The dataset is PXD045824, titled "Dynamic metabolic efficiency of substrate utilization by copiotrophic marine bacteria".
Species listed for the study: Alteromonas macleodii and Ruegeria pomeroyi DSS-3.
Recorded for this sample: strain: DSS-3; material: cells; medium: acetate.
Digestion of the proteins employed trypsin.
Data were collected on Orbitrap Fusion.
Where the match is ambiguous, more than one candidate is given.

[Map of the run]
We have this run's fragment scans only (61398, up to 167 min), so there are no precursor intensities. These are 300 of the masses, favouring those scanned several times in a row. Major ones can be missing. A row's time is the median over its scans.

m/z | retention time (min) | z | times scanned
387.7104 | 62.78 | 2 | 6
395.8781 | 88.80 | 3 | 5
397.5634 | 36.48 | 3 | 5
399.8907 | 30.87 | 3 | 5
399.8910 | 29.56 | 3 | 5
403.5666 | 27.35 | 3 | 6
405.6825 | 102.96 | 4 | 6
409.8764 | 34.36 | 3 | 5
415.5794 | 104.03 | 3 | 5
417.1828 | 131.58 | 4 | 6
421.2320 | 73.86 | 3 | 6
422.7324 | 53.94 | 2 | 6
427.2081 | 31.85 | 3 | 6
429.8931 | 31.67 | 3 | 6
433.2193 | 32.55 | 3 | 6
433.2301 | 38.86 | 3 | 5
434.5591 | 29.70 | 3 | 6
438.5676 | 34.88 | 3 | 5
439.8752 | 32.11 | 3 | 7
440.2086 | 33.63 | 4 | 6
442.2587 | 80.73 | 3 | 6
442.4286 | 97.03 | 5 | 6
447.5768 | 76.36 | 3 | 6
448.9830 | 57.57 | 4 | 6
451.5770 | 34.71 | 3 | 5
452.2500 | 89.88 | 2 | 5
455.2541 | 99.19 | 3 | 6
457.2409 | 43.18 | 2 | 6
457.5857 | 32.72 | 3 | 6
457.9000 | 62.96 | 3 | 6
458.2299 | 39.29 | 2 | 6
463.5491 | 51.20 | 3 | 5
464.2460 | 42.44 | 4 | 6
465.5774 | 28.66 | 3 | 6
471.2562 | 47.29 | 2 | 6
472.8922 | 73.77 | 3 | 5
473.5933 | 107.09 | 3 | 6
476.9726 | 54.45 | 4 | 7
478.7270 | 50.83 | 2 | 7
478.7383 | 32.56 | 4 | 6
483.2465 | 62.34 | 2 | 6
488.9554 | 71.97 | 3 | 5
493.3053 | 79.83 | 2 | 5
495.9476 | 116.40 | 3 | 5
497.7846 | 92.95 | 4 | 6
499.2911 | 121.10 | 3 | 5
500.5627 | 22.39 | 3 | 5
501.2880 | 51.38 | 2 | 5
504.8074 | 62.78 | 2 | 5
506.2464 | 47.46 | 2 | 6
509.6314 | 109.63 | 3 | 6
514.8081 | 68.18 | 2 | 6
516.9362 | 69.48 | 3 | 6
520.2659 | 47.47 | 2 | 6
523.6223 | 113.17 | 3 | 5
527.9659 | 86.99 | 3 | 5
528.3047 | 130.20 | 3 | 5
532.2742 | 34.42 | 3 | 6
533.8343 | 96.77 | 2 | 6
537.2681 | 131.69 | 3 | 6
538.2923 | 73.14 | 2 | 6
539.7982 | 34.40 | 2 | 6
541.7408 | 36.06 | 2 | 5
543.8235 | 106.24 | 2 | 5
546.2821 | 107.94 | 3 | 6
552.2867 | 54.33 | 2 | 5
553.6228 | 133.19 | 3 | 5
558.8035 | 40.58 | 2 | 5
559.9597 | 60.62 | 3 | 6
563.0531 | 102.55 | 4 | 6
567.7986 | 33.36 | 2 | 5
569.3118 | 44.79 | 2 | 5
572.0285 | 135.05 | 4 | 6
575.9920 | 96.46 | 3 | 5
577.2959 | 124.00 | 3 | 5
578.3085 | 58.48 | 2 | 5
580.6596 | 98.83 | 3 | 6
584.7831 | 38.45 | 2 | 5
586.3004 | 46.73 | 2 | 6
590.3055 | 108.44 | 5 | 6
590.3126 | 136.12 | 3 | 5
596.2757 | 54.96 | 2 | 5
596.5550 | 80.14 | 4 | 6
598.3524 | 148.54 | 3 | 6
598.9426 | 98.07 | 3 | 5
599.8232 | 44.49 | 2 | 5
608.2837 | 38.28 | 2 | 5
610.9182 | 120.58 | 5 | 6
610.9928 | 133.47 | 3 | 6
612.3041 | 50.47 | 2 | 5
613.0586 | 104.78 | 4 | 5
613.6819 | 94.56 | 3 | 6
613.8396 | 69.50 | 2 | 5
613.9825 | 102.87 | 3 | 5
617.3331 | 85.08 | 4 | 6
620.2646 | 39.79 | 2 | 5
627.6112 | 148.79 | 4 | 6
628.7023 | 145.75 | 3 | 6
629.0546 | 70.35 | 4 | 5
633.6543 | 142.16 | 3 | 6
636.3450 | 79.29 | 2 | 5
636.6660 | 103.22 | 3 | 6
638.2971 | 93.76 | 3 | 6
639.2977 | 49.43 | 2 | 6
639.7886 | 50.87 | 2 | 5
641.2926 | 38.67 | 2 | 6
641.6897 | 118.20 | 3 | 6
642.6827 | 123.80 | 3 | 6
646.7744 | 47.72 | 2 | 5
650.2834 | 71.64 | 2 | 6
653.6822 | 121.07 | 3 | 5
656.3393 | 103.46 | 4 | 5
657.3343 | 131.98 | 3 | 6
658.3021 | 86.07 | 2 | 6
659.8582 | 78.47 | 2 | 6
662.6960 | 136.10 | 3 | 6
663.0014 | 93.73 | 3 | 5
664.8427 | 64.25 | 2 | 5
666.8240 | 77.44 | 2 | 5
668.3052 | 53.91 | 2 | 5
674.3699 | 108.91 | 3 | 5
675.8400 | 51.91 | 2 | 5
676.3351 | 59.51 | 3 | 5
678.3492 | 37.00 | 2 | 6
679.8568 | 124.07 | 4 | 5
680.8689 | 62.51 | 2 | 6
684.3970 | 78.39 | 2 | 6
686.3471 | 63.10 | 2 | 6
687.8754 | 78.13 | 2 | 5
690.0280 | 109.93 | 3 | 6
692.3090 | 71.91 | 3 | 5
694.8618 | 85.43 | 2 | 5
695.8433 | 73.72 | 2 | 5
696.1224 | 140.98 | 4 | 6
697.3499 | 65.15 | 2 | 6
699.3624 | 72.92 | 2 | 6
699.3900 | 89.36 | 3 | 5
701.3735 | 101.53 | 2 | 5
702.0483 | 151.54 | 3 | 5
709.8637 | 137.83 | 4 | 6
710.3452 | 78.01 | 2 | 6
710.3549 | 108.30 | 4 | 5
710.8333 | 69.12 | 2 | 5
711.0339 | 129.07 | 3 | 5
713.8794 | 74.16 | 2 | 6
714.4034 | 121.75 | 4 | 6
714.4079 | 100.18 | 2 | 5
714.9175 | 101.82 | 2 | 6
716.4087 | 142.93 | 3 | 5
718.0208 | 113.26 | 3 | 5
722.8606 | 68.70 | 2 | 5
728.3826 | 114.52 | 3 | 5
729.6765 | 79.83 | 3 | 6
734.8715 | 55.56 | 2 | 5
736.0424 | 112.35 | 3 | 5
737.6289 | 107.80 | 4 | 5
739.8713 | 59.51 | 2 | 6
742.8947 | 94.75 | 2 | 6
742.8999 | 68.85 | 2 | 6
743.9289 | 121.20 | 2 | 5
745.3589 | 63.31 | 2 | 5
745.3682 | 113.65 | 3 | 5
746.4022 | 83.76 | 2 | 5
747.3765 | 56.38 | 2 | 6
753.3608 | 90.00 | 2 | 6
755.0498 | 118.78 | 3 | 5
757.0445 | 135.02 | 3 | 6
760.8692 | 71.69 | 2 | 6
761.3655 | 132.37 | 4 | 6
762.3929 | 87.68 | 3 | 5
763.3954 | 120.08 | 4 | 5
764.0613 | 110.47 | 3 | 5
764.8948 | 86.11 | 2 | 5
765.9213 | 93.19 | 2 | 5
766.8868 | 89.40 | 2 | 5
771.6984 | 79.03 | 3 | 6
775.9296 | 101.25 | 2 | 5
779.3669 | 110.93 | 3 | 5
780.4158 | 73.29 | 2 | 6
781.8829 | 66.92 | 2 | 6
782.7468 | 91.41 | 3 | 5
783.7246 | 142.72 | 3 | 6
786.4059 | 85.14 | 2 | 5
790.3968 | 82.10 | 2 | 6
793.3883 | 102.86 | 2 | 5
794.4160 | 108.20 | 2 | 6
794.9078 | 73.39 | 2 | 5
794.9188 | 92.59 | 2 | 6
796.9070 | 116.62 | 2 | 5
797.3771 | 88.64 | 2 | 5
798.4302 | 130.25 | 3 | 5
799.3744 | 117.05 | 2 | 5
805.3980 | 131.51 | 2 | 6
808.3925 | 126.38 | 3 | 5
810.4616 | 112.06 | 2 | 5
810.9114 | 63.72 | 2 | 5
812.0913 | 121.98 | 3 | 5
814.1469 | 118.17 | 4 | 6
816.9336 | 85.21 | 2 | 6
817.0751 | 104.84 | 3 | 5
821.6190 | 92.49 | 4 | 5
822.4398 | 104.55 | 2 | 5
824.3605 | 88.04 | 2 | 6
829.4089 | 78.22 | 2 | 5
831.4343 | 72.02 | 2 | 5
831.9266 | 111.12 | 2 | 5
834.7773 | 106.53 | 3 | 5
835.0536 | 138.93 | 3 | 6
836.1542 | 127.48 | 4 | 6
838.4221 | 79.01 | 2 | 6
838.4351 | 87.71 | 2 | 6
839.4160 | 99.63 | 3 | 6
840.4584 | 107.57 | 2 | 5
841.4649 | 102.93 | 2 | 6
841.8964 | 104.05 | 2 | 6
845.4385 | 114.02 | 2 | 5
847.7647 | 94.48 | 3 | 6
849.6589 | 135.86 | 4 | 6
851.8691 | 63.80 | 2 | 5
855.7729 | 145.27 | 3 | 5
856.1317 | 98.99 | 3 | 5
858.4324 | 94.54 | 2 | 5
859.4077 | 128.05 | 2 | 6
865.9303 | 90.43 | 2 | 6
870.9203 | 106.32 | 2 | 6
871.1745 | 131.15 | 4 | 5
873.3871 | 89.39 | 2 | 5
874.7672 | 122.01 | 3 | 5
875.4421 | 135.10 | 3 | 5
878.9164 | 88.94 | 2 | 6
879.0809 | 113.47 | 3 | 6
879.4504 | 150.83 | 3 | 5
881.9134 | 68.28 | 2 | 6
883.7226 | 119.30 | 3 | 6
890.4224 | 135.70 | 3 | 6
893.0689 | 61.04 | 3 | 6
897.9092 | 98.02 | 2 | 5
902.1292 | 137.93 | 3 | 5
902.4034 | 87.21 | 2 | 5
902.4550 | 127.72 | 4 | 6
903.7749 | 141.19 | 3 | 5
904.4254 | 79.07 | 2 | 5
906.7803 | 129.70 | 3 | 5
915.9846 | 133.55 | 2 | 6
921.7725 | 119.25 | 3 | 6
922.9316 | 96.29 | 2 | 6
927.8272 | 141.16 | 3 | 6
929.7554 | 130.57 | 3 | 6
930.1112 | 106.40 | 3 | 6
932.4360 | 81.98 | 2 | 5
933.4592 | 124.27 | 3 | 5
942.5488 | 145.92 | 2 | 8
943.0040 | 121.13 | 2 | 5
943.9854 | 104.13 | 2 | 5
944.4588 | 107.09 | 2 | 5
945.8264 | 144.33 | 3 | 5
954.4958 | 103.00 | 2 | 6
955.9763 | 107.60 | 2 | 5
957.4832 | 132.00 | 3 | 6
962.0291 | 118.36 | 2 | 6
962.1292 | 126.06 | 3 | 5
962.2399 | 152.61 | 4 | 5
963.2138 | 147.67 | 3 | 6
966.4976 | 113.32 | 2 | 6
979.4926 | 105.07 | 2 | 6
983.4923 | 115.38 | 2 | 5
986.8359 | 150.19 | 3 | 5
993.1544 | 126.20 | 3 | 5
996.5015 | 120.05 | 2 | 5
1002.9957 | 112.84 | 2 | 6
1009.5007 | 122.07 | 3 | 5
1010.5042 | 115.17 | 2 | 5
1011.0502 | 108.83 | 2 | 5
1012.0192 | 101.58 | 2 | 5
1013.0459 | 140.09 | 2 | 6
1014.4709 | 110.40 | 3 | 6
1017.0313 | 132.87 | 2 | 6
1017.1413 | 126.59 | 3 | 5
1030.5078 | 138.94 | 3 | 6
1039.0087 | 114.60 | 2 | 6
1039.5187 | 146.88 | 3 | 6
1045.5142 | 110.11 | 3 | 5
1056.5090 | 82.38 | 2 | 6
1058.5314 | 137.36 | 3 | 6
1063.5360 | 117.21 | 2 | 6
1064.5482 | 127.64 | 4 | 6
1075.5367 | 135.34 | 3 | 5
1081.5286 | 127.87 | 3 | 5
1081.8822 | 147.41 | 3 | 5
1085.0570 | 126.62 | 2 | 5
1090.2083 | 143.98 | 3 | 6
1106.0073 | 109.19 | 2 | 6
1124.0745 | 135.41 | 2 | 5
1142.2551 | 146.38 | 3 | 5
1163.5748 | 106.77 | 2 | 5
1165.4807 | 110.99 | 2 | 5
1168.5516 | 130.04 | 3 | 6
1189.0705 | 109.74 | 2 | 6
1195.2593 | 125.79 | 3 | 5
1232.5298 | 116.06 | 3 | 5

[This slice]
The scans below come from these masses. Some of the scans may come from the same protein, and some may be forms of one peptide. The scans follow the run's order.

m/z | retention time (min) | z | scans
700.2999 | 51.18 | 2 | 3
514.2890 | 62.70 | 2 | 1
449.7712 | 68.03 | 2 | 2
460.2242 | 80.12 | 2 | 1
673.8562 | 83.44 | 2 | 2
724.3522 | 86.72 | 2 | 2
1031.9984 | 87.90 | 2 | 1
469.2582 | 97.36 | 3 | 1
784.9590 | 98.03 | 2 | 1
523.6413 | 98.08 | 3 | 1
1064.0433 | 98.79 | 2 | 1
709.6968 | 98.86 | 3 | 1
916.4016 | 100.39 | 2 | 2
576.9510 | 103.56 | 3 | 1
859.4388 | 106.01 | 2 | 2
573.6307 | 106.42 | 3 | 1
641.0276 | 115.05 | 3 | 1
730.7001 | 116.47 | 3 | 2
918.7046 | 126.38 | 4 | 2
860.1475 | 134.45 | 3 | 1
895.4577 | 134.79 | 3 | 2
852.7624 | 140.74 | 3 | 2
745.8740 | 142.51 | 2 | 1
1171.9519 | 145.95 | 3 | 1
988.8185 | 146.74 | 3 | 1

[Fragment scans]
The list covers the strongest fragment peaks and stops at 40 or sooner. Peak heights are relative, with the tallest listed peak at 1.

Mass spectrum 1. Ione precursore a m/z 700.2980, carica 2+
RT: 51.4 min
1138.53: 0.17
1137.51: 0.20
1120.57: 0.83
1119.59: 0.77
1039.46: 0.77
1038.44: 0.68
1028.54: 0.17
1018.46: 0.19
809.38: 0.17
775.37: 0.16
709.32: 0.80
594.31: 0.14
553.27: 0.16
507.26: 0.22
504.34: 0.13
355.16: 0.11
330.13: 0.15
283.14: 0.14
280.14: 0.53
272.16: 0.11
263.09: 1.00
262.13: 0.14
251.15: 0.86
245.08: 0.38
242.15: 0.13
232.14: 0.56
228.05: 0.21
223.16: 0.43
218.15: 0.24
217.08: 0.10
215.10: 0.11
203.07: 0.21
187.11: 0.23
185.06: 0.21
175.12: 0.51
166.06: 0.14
First choice: HLAGQSDVDDVDE, 0.90
Annotation: a2 = 223.16; internal LAG = 242.15; y2-H2O = 245.08; b2 = 251.15; y2 = 263.09; internal DVD = 330.13; b7^2+ = 355.16; b5 = 507.26; b6 = 594.31; b7 = 709.32; b10 = 1038.44; b11 = 1137.51

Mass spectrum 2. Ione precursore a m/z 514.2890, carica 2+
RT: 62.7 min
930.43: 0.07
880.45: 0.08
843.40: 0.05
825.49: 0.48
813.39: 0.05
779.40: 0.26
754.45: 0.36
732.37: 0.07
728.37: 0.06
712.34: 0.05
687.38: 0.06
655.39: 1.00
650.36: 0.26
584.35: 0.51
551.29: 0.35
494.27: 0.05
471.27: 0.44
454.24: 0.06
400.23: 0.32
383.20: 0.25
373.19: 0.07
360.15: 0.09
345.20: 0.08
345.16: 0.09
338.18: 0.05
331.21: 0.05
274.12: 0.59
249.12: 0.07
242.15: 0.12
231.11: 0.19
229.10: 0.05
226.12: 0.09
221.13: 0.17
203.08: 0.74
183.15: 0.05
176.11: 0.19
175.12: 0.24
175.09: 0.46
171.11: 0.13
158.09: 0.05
First choice: AMAVALAPQR, 0.99
Annotation: y1-NH3 = 158.09; internal AV = 171.11; a2 = 175.09; y1 = 175.12; b2 = 203.08; internal PQ = 226.12; internal AVA = 242.15; b3 = 274.12; a4 = 345.20; b4 = 373.19; y3-NH3 = 383.20; y3 = 400.23; y4-NH3 = 454.24; y4 = 471.27; y5 = 584.35; y6 = 655.39; y7 = 754.45; y8 = 825.49
Likely also present: FTEVGYVGR/2 at m/z 514.26, with b2 = 249.12; y3 = 331.21; y4 = 494.27; y5 = 551.29; y6 = 650.36; y7 = 779.40; y8 = 880.45

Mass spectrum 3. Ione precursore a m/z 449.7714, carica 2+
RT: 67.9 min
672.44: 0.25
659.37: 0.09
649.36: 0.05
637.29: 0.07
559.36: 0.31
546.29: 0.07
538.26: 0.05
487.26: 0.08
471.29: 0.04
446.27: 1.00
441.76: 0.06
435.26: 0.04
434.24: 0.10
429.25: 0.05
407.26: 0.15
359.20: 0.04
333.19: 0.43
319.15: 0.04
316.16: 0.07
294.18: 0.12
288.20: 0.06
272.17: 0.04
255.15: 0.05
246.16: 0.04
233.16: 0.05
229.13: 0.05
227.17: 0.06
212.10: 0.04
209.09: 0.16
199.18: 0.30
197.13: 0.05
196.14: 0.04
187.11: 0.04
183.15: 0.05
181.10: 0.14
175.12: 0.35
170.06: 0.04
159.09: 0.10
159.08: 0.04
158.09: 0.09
First choice: EPLIISAR, 0.99
Annotation: y1-NH3 = 158.09; internal SA = 159.08; y1 = 175.12; internal LI-CO = 199.18; b2-H2O = 209.09; internal LI = 227.17; y2-NH3 = 229.13; y2 = 246.16; y3-NH3 = 316.16; y3 = 333.19; y4-NH3 = 429.25; b4-H2O = 435.26; y4 = 446.27; y5 = 559.36; y6 = 672.44

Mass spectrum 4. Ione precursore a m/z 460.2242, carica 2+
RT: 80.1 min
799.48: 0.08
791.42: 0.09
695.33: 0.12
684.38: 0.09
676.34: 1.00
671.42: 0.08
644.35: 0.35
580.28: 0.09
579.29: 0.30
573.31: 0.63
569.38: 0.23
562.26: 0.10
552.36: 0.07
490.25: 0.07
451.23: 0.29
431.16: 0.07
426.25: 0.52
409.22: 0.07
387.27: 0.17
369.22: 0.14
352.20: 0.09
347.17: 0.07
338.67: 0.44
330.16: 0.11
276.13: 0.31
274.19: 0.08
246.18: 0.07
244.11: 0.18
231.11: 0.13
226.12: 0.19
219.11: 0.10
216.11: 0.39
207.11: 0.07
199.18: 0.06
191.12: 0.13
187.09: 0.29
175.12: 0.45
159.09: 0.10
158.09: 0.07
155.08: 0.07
First choice: GWPQFER, 0.98
Annotation: y1-NH3 = 158.09; Imm-W = 159.09; y1 = 175.12; a2 = 216.11; internal PQ = 226.12; b2 = 244.11; internal QF = 276.13; y5-NH3^2+ = 330.16; y5^2+ = 338.67; y3 = 451.23; y4-NH3 = 562.26; y4 = 579.29; y5 = 676.34

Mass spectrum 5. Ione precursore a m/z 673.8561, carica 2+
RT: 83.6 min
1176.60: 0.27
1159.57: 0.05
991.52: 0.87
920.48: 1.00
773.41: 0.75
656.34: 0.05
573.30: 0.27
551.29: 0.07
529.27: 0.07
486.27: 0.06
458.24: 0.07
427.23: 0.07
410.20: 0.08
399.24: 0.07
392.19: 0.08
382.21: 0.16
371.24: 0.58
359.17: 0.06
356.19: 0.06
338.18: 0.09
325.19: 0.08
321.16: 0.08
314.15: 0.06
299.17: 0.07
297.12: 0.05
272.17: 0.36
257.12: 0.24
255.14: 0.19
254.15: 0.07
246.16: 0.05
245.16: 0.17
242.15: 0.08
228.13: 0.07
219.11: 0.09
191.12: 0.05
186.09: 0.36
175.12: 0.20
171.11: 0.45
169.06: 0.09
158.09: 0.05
First choice: GIGQAFVTSDVPR, 0.99
Annotation: y1-NH3 = 158.09; b2 = 171.11; y1 = 175.12; internal GQ = 186.09; internal AF-CO = 191.12; internal AF = 219.11; b3 = 228.13; y2-NH3 = 255.14; internal GQA = 257.12; y2 = 272.17; internal IGQ = 299.17; b4-H2O = 338.18; b4 = 356.19; y3 = 371.24; a5 = 399.24; b5-NH3 = 410.20; b5 = 427.23; y10-H2O^2+ = 551.29; y5 = 573.30; b7-NH3 = 656.34; y7 = 773.41; y8 = 920.48; y9 = 991.52; y11-NH3 = 1159.57; y11 = 1176.60

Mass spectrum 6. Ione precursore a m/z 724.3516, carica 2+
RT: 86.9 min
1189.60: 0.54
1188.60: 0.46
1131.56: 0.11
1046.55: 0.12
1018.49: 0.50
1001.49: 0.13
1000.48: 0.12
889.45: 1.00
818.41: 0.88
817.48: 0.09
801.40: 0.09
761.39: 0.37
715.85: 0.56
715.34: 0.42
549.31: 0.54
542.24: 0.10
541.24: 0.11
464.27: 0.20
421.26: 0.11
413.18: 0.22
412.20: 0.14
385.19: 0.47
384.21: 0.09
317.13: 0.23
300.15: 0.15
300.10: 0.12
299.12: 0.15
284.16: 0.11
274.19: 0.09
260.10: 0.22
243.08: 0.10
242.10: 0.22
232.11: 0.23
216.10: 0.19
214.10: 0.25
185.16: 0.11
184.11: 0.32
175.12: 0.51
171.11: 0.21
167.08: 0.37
First choice: QMGLEAGPDQFVR, 0.99
Annotation: internal GL = 171.11; y1 = 175.12; a2 = 232.11; b2-H2O = 242.10; b2-NH3 = 243.08; b2 = 260.10; y2 = 274.19; b3-H2O = 299.12; b3-NH3 = 300.10; internal GLE = 300.15; b3 = 317.13; b4-H2O = 412.20; b4-NH3 = 413.18; y3 = 421.26; b5-H2O = 541.24; y4 = 549.31; precursor-H2O^2+ = 715.34; precursor-H2O^2+ 13C = 715.85; y6 = 761.39; y7 = 818.41; y8 = 889.45; y9-H2O = 1000.48; y9 = 1018.49; y10 = 1131.56; y11 = 1188.60; y11 13C = 1189.60

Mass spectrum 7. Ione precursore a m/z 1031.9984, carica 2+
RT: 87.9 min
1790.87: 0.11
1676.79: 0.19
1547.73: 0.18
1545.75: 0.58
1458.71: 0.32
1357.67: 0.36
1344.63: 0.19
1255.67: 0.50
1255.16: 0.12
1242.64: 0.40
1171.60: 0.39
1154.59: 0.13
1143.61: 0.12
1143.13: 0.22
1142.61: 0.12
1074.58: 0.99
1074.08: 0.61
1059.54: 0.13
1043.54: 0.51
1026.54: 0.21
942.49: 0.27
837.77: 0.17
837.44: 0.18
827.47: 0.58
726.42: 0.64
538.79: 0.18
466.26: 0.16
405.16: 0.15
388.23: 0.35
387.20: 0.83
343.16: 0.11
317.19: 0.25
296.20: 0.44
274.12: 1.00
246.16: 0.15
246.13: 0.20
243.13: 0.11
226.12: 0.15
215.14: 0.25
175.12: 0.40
First choice: LC[Carbamidomethyl]LMSTDAQTDTPQIAAAR, 0.99
Annotation: y1 = 175.12; internal PQ = 226.12; a2 = 246.13; y2 = 246.16; b2 = 274.12; y3 = 317.19; b3 = 387.20; y4 = 388.23; internal C[Carbamidomethyl]LM = 405.16; y7 = 726.42; y8 = 827.47; y9 = 942.49; y10 = 1043.54; y11-NH3 = 1154.59; y11 = 1171.60; y12 = 1242.64; y13 = 1357.67; y14 = 1458.71; y15 = 1545.75; y16 = 1676.79

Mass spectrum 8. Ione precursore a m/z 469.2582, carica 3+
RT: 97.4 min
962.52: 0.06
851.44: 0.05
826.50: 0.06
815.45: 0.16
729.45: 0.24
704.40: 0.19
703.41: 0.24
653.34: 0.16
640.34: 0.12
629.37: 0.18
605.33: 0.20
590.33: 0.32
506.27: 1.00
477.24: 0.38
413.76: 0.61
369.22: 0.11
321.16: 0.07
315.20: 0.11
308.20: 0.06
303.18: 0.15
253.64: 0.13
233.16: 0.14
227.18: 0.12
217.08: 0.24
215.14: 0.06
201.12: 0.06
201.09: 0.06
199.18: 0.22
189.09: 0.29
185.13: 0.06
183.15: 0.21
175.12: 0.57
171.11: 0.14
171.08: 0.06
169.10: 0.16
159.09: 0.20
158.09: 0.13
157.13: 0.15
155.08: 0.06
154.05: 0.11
First choice: VALNQNLFPAYR, 0.90
Annotation: y1-NH3 = 158.09; b2 = 171.11; y1 = 175.12; y4^2+ = 253.64; y2-NH3 = 321.16; y4 = 506.27; b6 = 640.34; y5 = 653.34

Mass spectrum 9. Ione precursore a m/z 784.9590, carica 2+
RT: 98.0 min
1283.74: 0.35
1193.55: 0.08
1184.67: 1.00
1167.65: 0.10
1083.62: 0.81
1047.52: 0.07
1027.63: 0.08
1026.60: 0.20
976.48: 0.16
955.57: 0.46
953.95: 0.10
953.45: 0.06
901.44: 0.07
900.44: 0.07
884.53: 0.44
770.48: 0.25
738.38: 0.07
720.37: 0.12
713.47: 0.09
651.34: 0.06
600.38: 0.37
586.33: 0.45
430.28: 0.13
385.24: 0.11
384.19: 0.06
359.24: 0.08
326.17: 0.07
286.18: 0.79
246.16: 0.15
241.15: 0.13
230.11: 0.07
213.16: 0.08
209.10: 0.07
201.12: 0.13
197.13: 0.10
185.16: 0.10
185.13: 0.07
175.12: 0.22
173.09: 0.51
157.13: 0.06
First choice: TAIVTGAANGIGLAIAR, 0.99
Annotation: internal AI-CO = 157.13; b2 = 173.09; y1 = 175.12; internal AI = 185.13; internal IV-CO = 185.16; internal VT = 201.12; internal IV = 213.16; internal TGA = 230.11; y2 = 246.16; b3 = 286.18; y3 = 359.24; b4 = 385.24; y4 = 430.28; y6 = 600.38; y7 = 713.47; y8 = 770.48; y9 = 884.53; y10 = 955.57; y11 = 1026.60; y12 = 1083.62; y13-NH3 = 1167.65; y13 = 1184.67; y14 = 1283.74
Likely also present: AHLETVSPDDGALAGFADPNLSR/3 at m/z 785.05, with b2 = 209.10; y5 = 586.33; b6 = 651.34; b7 = 738.38; y9 = 976.48; y10 = 1047.52

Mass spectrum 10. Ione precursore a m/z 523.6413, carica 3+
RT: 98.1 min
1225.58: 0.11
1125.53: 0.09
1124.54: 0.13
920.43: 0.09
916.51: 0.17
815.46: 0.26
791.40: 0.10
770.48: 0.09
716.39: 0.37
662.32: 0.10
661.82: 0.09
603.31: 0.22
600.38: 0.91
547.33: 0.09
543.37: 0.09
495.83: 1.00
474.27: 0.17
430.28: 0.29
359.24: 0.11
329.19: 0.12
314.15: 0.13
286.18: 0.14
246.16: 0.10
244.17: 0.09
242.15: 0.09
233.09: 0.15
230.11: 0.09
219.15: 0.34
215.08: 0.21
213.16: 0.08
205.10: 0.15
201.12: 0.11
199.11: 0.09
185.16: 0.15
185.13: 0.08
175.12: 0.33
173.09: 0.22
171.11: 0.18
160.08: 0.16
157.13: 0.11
Same neutral mass as scan 9, at another charge and at about the same time. Shared peaks include that scan's b2, b3, y1, y2, y3, y4, y6 and y8.
First choice: TAIVTGAANGIGLAIAR, 0.99
Annotation: b2 = 173.09; y1 = 175.12; internal TGA = 230.11; internal GLA = 242.15; y2 = 246.16; b3 = 286.18; y3 = 359.24; y4 = 430.28; y6 = 600.38; y8 = 770.48

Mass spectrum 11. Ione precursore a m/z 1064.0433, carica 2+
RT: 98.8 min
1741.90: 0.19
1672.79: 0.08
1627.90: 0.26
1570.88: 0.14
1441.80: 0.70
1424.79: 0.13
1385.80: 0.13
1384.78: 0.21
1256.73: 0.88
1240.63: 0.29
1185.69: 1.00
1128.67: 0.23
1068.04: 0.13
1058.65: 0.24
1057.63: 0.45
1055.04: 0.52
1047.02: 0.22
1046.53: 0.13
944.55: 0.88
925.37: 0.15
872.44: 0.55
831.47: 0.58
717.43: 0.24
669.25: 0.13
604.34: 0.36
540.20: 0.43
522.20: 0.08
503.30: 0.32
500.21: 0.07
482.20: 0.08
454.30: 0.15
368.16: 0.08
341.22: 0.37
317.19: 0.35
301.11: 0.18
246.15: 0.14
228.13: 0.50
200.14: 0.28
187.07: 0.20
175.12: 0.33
First choice: QAGENGEGQAGAIINLTSVAAR, 0.99
Annotation: y1 = 175.12; internal GE = 187.07; internal IN-CO = 200.14; internal IN = 228.13; y2 = 246.15; internal GEN = 301.11; y3 = 317.19; internal IIN = 341.22; b4-H2O = 368.16; internal IINL = 454.30; b5-H2O = 482.20; b5 = 500.21; y5 = 503.30; b6-NH3 = 540.20; y6 = 604.34; b7-NH3 = 669.25; y7 = 717.43; y8 = 831.47; b10-NH3 = 925.37; y9 = 944.55; precursor-H2O^2+ = 1055.04; y10 = 1057.63; y11 = 1128.67; y12 = 1185.69; y13 = 1256.73; y14 = 1384.78; y15-NH3 = 1424.79; y15 = 1441.80; y16 = 1570.88; y17 = 1627.90; y18 = 1741.90

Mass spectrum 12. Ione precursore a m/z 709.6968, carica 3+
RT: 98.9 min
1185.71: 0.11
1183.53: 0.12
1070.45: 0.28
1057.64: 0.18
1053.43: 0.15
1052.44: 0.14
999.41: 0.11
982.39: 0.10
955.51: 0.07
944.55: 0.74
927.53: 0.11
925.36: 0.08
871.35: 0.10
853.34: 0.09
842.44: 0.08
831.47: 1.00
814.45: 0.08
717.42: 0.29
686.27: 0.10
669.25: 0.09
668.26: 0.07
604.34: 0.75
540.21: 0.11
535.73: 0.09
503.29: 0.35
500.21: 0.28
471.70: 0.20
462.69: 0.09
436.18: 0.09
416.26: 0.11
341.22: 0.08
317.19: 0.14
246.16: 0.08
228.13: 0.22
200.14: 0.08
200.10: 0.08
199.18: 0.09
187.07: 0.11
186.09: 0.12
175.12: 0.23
Same neutral mass as scan 11, at another charge and at about the same time. Shared peaks include that scan's y2, y3, y5, y6, y7, y8, y9 and y10.
First choice: QAGENGEGQAGAIINLTSVAAR, 0.99
Annotation: y1 = 175.12; internal GQ = 186.09; internal GE = 187.07; b2 = 200.10; internal IN-CO = 200.14; internal IN = 228.13; y2 = 246.16; y3 = 317.19; internal IIN = 341.22; y4 = 416.26; b5 = 500.21; y5 = 503.29; b6-NH3 = 540.21; y6 = 604.34; b7-H2O = 668.26; b7-NH3 = 669.25; b7 = 686.27; y7 = 717.42; y8 = 831.47; b9-H2O = 853.34; b9 = 871.35; b10-NH3 = 925.36; y9-NH3 = 927.53; y9 = 944.55; b11-NH3 = 982.39; b11 = 999.41; b12-H2O = 1052.44; b12-NH3 = 1053.43; y10 = 1057.64; b12 = 1070.45; b13 = 1183.53

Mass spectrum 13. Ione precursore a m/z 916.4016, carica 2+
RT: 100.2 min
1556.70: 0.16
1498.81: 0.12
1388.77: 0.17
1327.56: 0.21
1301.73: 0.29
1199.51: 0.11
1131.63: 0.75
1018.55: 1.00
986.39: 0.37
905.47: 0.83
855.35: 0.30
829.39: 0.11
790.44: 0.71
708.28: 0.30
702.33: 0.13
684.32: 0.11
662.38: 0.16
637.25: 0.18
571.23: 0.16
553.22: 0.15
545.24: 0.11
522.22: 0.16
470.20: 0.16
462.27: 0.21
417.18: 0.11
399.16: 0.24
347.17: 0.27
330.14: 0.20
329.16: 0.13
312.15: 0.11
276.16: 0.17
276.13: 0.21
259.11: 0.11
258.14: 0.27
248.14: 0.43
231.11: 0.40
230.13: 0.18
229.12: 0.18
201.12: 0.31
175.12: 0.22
First choice: QFASAGANVMFADMDEK, 0.99
Annotation: a2 = 248.14; y2-H2O = 258.14; b2-NH3 = 259.11; b2 = 276.13; y2 = 276.16; b3-H2O = 329.16; b3-NH3 = 330.14; b3 = 347.17; b4-NH3 = 417.18; y4 = 522.22; b6-NH3 = 545.24; y5 = 637.25; y6 = 708.28; b9-NH3 = 829.39; y7 = 855.35; y8 = 986.39; y10 = 1199.51; y12 = 1327.56
Likely also present: EVTDSGLLLDGATVTSVR/2 at m/z 916.98, with y1 = 175.12; b2 = 229.12; y4 = 462.27; y6 = 662.38; b7 = 702.33; y8 = 790.44; y9 = 905.47; y10 = 1018.55; y11 = 1131.63; y13 = 1301.73; y14 = 1388.77

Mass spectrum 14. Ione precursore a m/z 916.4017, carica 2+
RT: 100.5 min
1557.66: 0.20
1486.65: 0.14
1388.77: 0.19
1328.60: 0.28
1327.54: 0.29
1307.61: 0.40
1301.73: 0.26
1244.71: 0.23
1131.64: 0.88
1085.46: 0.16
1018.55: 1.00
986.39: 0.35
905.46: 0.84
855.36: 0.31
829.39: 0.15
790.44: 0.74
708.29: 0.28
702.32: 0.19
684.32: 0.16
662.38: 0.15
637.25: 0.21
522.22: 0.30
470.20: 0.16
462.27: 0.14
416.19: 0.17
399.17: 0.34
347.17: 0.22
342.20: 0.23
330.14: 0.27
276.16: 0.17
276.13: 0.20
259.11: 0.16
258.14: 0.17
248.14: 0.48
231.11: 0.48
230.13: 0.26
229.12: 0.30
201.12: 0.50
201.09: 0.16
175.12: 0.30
The same precursor as scan 13 and at about the same time. Recurring here: that scan's b3, y2, y4, y5, y6, y7, y8 and y12.
First choice: QFASAGANVMFADMDEK, 0.99
Annotation: a2 = 248.14; y2-H2O = 258.14; b2-NH3 = 259.11; b2 = 276.13; y2 = 276.16; b3-NH3 = 330.14; b3 = 347.17; b4-H2O = 416.19; y4 = 522.22; y5 = 637.25; y6 = 708.29; b9-NH3 = 829.39; y7 = 855.36; y8 = 986.39; y9 = 1085.46; y12 = 1327.54
Likely also present: EVTDSGLLLDGATVTSVR/2 at m/z 916.98, with y1 = 175.12; b2 = 229.12; y4 = 462.27; y6 = 662.38; y8 = 790.44; y9 = 905.46; y10 = 1018.55; y11 = 1131.64; y12 = 1244.71; y13 = 1301.73; y14 = 1388.77

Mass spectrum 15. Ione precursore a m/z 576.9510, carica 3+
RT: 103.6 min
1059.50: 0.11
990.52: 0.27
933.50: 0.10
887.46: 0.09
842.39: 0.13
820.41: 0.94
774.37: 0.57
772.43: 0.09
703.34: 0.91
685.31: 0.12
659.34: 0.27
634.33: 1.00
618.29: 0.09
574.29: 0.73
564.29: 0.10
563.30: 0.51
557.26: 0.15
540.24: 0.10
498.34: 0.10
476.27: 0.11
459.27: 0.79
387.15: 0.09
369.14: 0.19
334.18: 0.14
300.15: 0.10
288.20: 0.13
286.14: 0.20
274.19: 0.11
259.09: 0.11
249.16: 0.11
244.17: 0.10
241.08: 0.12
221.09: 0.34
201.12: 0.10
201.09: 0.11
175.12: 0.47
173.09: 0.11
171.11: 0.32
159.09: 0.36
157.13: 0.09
First choice: GLEEQLGDLAEDGNIR, 0.99
Annotation: b2 = 171.11; internal AE-CO = 173.09; y1 = 175.12; internal AE = 201.09; internal EE-H2O = 241.08; internal EE = 259.09; internal LGD = 286.14; y2 = 288.20; b3 = 300.15; internal EEQ-H2O = 369.14; internal EEQ = 387.15; y4 = 459.27; b5 = 557.26; y5 = 574.29; y6 = 703.34; y7 = 774.37; b8 = 842.39; y8 = 887.46; y10 = 1059.50

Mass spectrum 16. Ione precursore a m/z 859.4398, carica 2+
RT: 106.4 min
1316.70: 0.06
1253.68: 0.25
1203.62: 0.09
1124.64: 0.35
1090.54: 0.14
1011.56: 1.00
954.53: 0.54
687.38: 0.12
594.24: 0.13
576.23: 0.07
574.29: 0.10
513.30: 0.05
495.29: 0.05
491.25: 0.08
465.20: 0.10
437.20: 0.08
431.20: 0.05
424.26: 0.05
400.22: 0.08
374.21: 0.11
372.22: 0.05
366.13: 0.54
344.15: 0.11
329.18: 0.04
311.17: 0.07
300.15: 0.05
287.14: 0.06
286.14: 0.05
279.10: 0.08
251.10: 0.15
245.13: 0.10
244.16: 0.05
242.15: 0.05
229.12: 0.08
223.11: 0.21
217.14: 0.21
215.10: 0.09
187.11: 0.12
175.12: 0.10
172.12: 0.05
First choice: SYDVEIGPGLIAEAGAR, 0.99
Annotation: y1 = 175.12; internal DV-CO = 187.11; internal DV = 215.10; a2 = 223.11; internal VE = 229.12; b2 = 251.10; internal YD = 279.10; internal EIG = 300.15; internal DVE = 344.15; b3 = 366.13; y4 = 374.21; a4 = 437.20; b4 = 465.20; y6 = 574.29; b5-H2O = 576.23; b5 = 594.24; y7 = 687.38; y10 = 954.53; y11 = 1011.56; y12 = 1124.64; y13 = 1253.68

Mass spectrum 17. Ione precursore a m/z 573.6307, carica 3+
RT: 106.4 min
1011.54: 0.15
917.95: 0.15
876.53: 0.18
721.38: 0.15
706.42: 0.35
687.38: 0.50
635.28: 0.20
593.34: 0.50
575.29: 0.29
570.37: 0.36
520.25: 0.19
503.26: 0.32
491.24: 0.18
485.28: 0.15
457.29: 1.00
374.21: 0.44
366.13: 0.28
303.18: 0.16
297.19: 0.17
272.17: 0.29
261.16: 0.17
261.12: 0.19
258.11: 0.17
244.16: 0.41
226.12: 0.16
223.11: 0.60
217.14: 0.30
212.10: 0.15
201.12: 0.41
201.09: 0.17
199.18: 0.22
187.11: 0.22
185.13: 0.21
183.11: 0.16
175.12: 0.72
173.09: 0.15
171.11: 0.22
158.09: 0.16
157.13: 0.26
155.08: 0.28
First choice: SYDVEIGPGLIAEAGAR picked at isotope +1, 0.90
Annotation: y1-NH3 = 158.09; y1 = 175.12; internal GPG = 212.10; a2 = 223.11; internal EAG = 258.11; y3 = 303.18; b3 = 366.13; y4 = 374.21; y5 = 503.26; y7 = 687.38

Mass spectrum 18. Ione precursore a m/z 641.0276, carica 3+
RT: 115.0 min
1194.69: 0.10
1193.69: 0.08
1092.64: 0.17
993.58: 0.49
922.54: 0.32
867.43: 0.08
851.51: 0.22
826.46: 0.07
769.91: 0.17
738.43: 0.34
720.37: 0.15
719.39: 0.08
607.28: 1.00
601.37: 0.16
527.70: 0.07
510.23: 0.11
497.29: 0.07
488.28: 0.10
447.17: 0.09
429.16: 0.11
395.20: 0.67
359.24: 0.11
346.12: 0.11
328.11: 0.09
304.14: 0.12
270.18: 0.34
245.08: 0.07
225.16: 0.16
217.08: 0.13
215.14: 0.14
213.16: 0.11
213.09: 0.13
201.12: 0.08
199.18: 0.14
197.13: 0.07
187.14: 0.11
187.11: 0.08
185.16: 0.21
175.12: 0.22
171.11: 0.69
First choice: VAVLTDETVAALHLEALR, 0.99
Annotation: b2 = 171.11; y1 = 175.12; internal VL-CO = 185.16; internal LT-CO = 187.14; internal LT-H2O = 197.13; internal TV = 201.12; internal VL = 213.16; internal LT = 215.14; internal TD = 217.08; internal DE = 245.08; b3 = 270.18; internal TDE-H2O = 328.11; internal TDE = 346.12; y3 = 359.24; internal TDET = 447.17; y4 = 488.28; y9^2+ = 497.29; y5 = 601.37; y13^2+ = 719.39; y6 = 738.43; y14^2+ = 769.91; y15^2+ = 826.46; y7 = 851.51; y8 = 922.54; y9 = 993.58; y10 = 1092.64; y11 = 1193.69; y11 13C = 1194.69

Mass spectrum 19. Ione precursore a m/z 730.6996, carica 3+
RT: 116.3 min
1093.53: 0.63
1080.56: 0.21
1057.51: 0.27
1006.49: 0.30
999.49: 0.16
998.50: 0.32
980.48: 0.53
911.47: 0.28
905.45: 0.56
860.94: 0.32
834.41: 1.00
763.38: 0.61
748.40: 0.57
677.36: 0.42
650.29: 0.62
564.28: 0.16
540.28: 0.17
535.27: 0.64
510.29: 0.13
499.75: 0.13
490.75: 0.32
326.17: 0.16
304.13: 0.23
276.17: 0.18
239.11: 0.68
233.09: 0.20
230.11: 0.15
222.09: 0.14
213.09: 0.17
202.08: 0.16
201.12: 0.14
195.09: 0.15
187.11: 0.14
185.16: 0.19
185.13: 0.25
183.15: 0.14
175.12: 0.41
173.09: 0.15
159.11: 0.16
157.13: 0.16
First choice: THPDLLAYSVSTAALDQMTR, 0.99
Annotation: internal LA-CO = 157.13; internal SV-CO = 159.11; internal TA = 173.09; y1 = 175.12; internal LA = 185.13; internal SV = 187.11; internal PD = 213.09; b2 = 239.11; y2 = 276.17; internal PDL = 326.17; b9-H2O^2+ = 490.75; b9^2+ = 499.75; internal PDLLA = 510.29; y4 = 535.27; b10-H2O^2+ = 540.28; b5 = 564.28; y5 = 650.29; b6 = 677.36; b7 = 748.40; y6 = 763.38; y7 = 834.41; y8 = 905.45; b8 = 911.47; b9-H2O = 980.48; b9 = 998.50; b19-H2O^2+ = 999.49; y9 = 1006.49; y10 = 1093.53

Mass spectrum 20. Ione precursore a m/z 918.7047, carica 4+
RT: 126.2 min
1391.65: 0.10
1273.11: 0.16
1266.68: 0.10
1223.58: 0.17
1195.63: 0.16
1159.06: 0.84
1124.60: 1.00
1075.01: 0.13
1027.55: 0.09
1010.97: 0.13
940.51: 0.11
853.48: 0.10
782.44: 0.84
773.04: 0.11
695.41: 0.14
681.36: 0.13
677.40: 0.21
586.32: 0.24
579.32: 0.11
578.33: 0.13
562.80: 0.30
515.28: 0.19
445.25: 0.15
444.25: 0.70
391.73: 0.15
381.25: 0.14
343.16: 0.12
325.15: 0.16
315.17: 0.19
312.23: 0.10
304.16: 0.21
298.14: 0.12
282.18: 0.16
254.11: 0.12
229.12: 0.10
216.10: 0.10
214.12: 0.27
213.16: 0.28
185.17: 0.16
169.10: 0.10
First choice: no peptide assigned

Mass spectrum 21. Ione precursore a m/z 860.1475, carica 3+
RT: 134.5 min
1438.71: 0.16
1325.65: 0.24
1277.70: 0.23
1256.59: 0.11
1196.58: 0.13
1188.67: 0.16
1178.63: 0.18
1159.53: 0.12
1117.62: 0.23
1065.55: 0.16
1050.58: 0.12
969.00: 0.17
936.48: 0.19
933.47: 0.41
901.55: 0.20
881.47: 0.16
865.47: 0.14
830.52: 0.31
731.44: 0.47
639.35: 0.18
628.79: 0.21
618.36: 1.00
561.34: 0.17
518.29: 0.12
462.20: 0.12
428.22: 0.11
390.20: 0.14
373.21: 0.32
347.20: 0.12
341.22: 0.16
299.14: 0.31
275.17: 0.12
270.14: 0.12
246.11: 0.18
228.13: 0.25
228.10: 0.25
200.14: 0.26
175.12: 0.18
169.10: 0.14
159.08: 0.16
First choice: NLIGAFHQPSLVLADTAVLGTLTAR, 0.99
Annotation: y1 = 175.12; a2 = 200.14; b2 = 228.13; b3 = 341.22; y3 = 347.20; internal GTLT = 373.21; y5 = 561.34; y6 = 618.36; b12^2+ = 639.35; y7 = 731.44; y8 = 830.52; b8 = 881.47; y9 = 901.55; b10 = 1065.55; y11 = 1117.62; b11 = 1178.63; y12 = 1188.67; b12 = 1277.70
Likely also present: TGSAYYAPATSAIEMAEAYLKDQK/3 at m/z 860.41, with b2 = 159.08; b3 = 246.11; y2 = 275.17; y3 = 390.20; y4 = 518.29; y11 = 1325.65

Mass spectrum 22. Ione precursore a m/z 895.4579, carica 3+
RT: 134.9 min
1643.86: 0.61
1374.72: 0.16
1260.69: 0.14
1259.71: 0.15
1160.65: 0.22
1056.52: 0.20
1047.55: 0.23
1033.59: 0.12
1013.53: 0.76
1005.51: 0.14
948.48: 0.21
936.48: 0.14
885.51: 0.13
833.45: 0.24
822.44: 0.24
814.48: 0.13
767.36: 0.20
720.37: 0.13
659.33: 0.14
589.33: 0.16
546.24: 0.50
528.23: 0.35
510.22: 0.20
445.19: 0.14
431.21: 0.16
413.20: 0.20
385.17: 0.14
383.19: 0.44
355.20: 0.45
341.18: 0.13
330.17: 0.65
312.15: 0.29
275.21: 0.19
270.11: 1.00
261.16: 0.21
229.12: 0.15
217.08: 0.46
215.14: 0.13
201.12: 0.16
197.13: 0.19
First choice: TDLTDIPGDLPTADVLVDLMAQDKK, 0.99
Annotation: internal LT-H2O = 197.13; internal DL-CO = 201.12; internal LT = 215.14; b2 = 217.08; internal DL = 229.12; internal PGD = 270.11; y2 = 275.21; b3-H2O = 312.15; b3 = 330.17; internal DIPG = 383.19; internal PTAD = 385.17; b4-H2O = 413.20; b4 = 431.21; internal DLTD = 445.19; b5-H2O = 528.23; b5 = 546.24; y5 = 589.33; b6 = 659.33; y6 = 720.37; y15^2+ = 822.44; y8 = 948.48; y19^2+ = 1013.53; y9 = 1047.55; y10 = 1160.65; y11 = 1259.71; y15 = 1643.86

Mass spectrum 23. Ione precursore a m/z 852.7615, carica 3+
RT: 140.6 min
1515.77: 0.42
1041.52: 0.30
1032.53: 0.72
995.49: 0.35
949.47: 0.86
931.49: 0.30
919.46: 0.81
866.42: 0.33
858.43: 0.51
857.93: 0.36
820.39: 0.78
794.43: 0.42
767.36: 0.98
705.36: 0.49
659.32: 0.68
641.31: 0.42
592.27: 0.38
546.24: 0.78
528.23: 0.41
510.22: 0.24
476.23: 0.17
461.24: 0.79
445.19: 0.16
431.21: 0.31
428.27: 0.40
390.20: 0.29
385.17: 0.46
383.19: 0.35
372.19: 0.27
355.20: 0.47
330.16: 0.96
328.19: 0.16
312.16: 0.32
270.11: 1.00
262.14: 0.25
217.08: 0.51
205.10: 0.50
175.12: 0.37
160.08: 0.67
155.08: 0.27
Against scan 22, this peptide measures about 128.09 Da lighter. Recurring here: scan 22's b2, b3, b4, b5 and b6. Moved by the same mass: scan 22's y5 to 461.24 (y4 here), y6 to 592.27 (y5 here), y8 to 820.39 (y7 here), y9 to 919.46 (y8 here), y10 to 1032.53 (y9 here).
First choice: TDLTDIPGDLPTADVLVDLMAQDK, 0.99
Annotation: internal PG = 155.08; b2 = 217.08; y2 = 262.14; internal PGD = 270.11; b3-H2O = 312.16; internal DVL = 328.19; b3 = 330.16; y3-H2O = 372.19; internal DIPG = 383.19; internal PTAD = 385.17; y3 = 390.20; b4 = 431.21; internal DLTD = 445.19; y4 = 461.24; b5-H2O = 528.23; b5 = 546.24; y5 = 592.27; b6-H2O = 641.31; b6 = 659.32; y6 = 705.36; y7 = 820.39; y8 = 919.46; y18^2+ = 949.47; y9 = 1032.53; b10 = 1041.52; y14 = 1515.77

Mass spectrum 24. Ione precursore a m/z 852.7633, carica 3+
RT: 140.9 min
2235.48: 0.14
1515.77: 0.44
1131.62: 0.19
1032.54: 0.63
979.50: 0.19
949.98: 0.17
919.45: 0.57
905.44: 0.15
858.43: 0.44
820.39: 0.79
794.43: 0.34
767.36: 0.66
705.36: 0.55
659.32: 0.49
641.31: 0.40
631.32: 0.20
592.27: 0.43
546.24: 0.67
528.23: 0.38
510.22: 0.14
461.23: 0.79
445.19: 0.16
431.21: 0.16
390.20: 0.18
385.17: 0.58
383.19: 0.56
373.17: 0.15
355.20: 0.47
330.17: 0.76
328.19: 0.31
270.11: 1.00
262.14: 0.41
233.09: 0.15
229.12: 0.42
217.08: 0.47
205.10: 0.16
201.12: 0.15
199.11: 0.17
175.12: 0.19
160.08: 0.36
The same precursor as scan 23 and at about the same time. Recurring here: scan 23's y3, y4, y5, y6, y7, y8, y9 and y14.
First choice: TDLTDIPGDLPTADVLVDLMAQDK, 0.99
Annotation: internal PT = 199.11; internal DL-CO = 201.12; b2 = 217.08; internal DL = 229.12; y2 = 262.14; internal PGD = 270.11; internal DVL = 328.19; b3 = 330.17; y3-NH3 = 373.17; internal DIPG = 383.19; internal PTAD = 385.17; y3 = 390.20; b4 = 431.21; internal DLTD = 445.19; y4 = 461.23; b5-H2O = 528.23; b5 = 546.24; y5 = 592.27; b6-H2O = 641.31; b6 = 659.32; y6 = 705.36; y7 = 820.39; y8 = 919.45; y9 = 1032.54; y10 = 1131.62; y14 = 1515.77

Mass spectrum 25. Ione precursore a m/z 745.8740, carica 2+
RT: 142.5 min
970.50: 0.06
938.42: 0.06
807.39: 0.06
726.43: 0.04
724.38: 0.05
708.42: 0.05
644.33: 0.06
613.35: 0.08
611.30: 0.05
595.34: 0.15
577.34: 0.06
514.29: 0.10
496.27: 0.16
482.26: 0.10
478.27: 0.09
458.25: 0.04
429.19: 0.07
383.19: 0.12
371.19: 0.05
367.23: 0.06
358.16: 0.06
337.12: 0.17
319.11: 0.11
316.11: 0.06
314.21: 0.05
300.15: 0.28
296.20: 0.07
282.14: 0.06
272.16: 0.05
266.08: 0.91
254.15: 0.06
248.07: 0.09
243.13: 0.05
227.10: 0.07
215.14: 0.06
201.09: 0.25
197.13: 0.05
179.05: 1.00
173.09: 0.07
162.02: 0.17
First choice: EAVLTVLEDALASC[Carbamidomethyl], 0.99
Annotation: a2 = 173.09; y1 = 179.05; internal LT-H2O = 197.13; b2 = 201.09; internal LT = 215.14; internal LE = 243.13; y2-H2O = 248.07; y2 = 266.08; a3 = 272.16; b3-H2O = 282.14; internal VLT-H2O = 296.20; b3 = 300.15; internal VLT = 314.21; internal EDA = 316.11; y3-H2O = 319.11; y3 = 337.12; internal LED = 358.16; internal DALA = 371.19; internal LEDA = 429.19; b5-H2O = 496.27; b5 = 514.29; b6-H2O = 595.34; b6 = 613.35; b7-H2O = 708.42; b7 = 726.43; b9 = 970.50

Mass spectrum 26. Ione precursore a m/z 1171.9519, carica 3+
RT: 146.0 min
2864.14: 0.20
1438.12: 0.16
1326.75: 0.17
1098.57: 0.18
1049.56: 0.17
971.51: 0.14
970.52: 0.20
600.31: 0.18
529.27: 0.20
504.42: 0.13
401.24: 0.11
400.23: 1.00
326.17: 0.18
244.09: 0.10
First choice: LSVIEEAGHLPTLESPEVVTEALQAWLAEPQR picked at isotope +1, 0.60; alternatively another sequence or form, 0.40
Annotation: y3 = 400.23; y4 = 529.27; y5 = 600.31; y8 = 970.52; b10 = 1049.56; y9 = 1098.57

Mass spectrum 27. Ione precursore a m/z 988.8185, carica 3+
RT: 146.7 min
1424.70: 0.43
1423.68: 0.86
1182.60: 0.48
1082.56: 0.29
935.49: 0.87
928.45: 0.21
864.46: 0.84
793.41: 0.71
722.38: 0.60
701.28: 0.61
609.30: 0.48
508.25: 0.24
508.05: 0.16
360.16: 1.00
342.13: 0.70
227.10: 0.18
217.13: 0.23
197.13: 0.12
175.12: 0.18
First choice: unidentified

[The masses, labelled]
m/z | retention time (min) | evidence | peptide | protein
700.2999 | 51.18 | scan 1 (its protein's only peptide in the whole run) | HLAGQSDVDDVDE | Uncharacterized protein (Q5LTU3) (rests on one peptide)
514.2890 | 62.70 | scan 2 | AMAVALAPQR | 7-alpha-hydroxysteroid dehydrogenase, putative (Q5LMA9)
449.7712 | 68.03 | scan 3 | EPLIISAR | Hydrolase, alpha/beta fold family (Q5LTX1)
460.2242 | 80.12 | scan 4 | GWPQFER | aroB
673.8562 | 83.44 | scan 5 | GIGQAFVTSDVPR | aroB
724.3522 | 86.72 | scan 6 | QMGLEAGPDQFVR | Hydrolase, alpha/beta fold family (Q5LTX1)
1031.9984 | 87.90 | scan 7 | LC[Carbamidomethyl]LMSTDAQTDTPQIAAAR | Hydrolase, alpha/beta fold family (Q5LTX1)
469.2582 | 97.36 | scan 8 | VALNQNLFPAYR | 7-alpha-hydroxysteroid dehydrogenase, putative (Q5LMA9)
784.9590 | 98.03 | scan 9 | TAIVTGAANGIGLAIAR | 7-alpha-hydroxysteroid dehydrogenase, putative (Q5LMA9)
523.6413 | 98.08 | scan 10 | TAIVTGAANGIGLAIAR | 7-alpha-hydroxysteroid dehydrogenase, putative (Q5LMA9)
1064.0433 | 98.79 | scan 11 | QAGENGEGQAGAIINLTSVAAR | 7-alpha-hydroxysteroid dehydrogenase, putative (Q5LMA9)
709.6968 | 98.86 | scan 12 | QAGENGEGQAGAIINLTSVAAR | 7-alpha-hydroxysteroid dehydrogenase, putative (Q5LMA9)
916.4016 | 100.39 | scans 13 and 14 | QFASAGANVMFADMDEK | 7-alpha-hydroxysteroid dehydrogenase, putative (Q5LMA9)
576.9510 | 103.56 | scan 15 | GLEEQLGDLAEDGNIR | 7-alpha-hydroxysteroid dehydrogenase, putative (Q5LMA9)
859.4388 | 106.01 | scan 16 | SYDVEIGPGLIAEAGAR | aroB
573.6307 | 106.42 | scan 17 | SYDVEIGPGLIAEAGAR picked at isotope +1 | aroB
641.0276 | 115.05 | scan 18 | VAVLTDETVAALHLEALR | aroB
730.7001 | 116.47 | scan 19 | THPDLLAYSVSTAALDQMTR | 7-alpha-hydroxysteroid dehydrogenase, putative (Q5LMA9)
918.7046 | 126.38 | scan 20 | unlabelled | -
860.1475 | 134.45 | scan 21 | NLIGAFHQPSLVLADTAVLGTLTAR | aroB
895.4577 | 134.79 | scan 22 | TDLTDIPGDLPTADVLVDLMAQDKK | aroB
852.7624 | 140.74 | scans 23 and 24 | TDLTDIPGDLPTADVLVDLMAQDK | aroB
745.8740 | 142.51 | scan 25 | EAVLTVLEDALASC[Carbamidomethyl] | aroB
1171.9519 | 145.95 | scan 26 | LSVIEEAGHLPTLESPEVVTEALQAWLAEPQR picked at isotope +1 (uncertain) | Hydrolase, alpha/beta fold family (Q5LTX1), if the peptide is right
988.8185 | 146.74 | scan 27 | unlabelled | -

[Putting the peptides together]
- Scans 2, 8, 9, 10, 11, 12, 13, 14, 15 and 19: 7 peptides of 7-alpha-hydroxysteroid dehydrogenase, putative (SPO3654, Q5LMA9). These scans cover residues 9-58, 109-120, 132-153 and 155-184 of its 266 residues.
- Scans 3, 6 and 7: 3 peptides of Hydrolase, alpha/beta fold family (SPO1289, Q5LTX1). These scans cover residues 83-109 and 141-153 of its 234 residues. Scan 26 may belong here too.
- Scans 4, 5, 16, 17, 18, 21, 22, 23, 24 and 25: 8 peptides of 3-dehydroquinate synthase (aroB, Q5LSX9). These scans cover residues 13-29, 39-56, 79-85, 154-178, 307-331 and 344-370 of its 370 residues.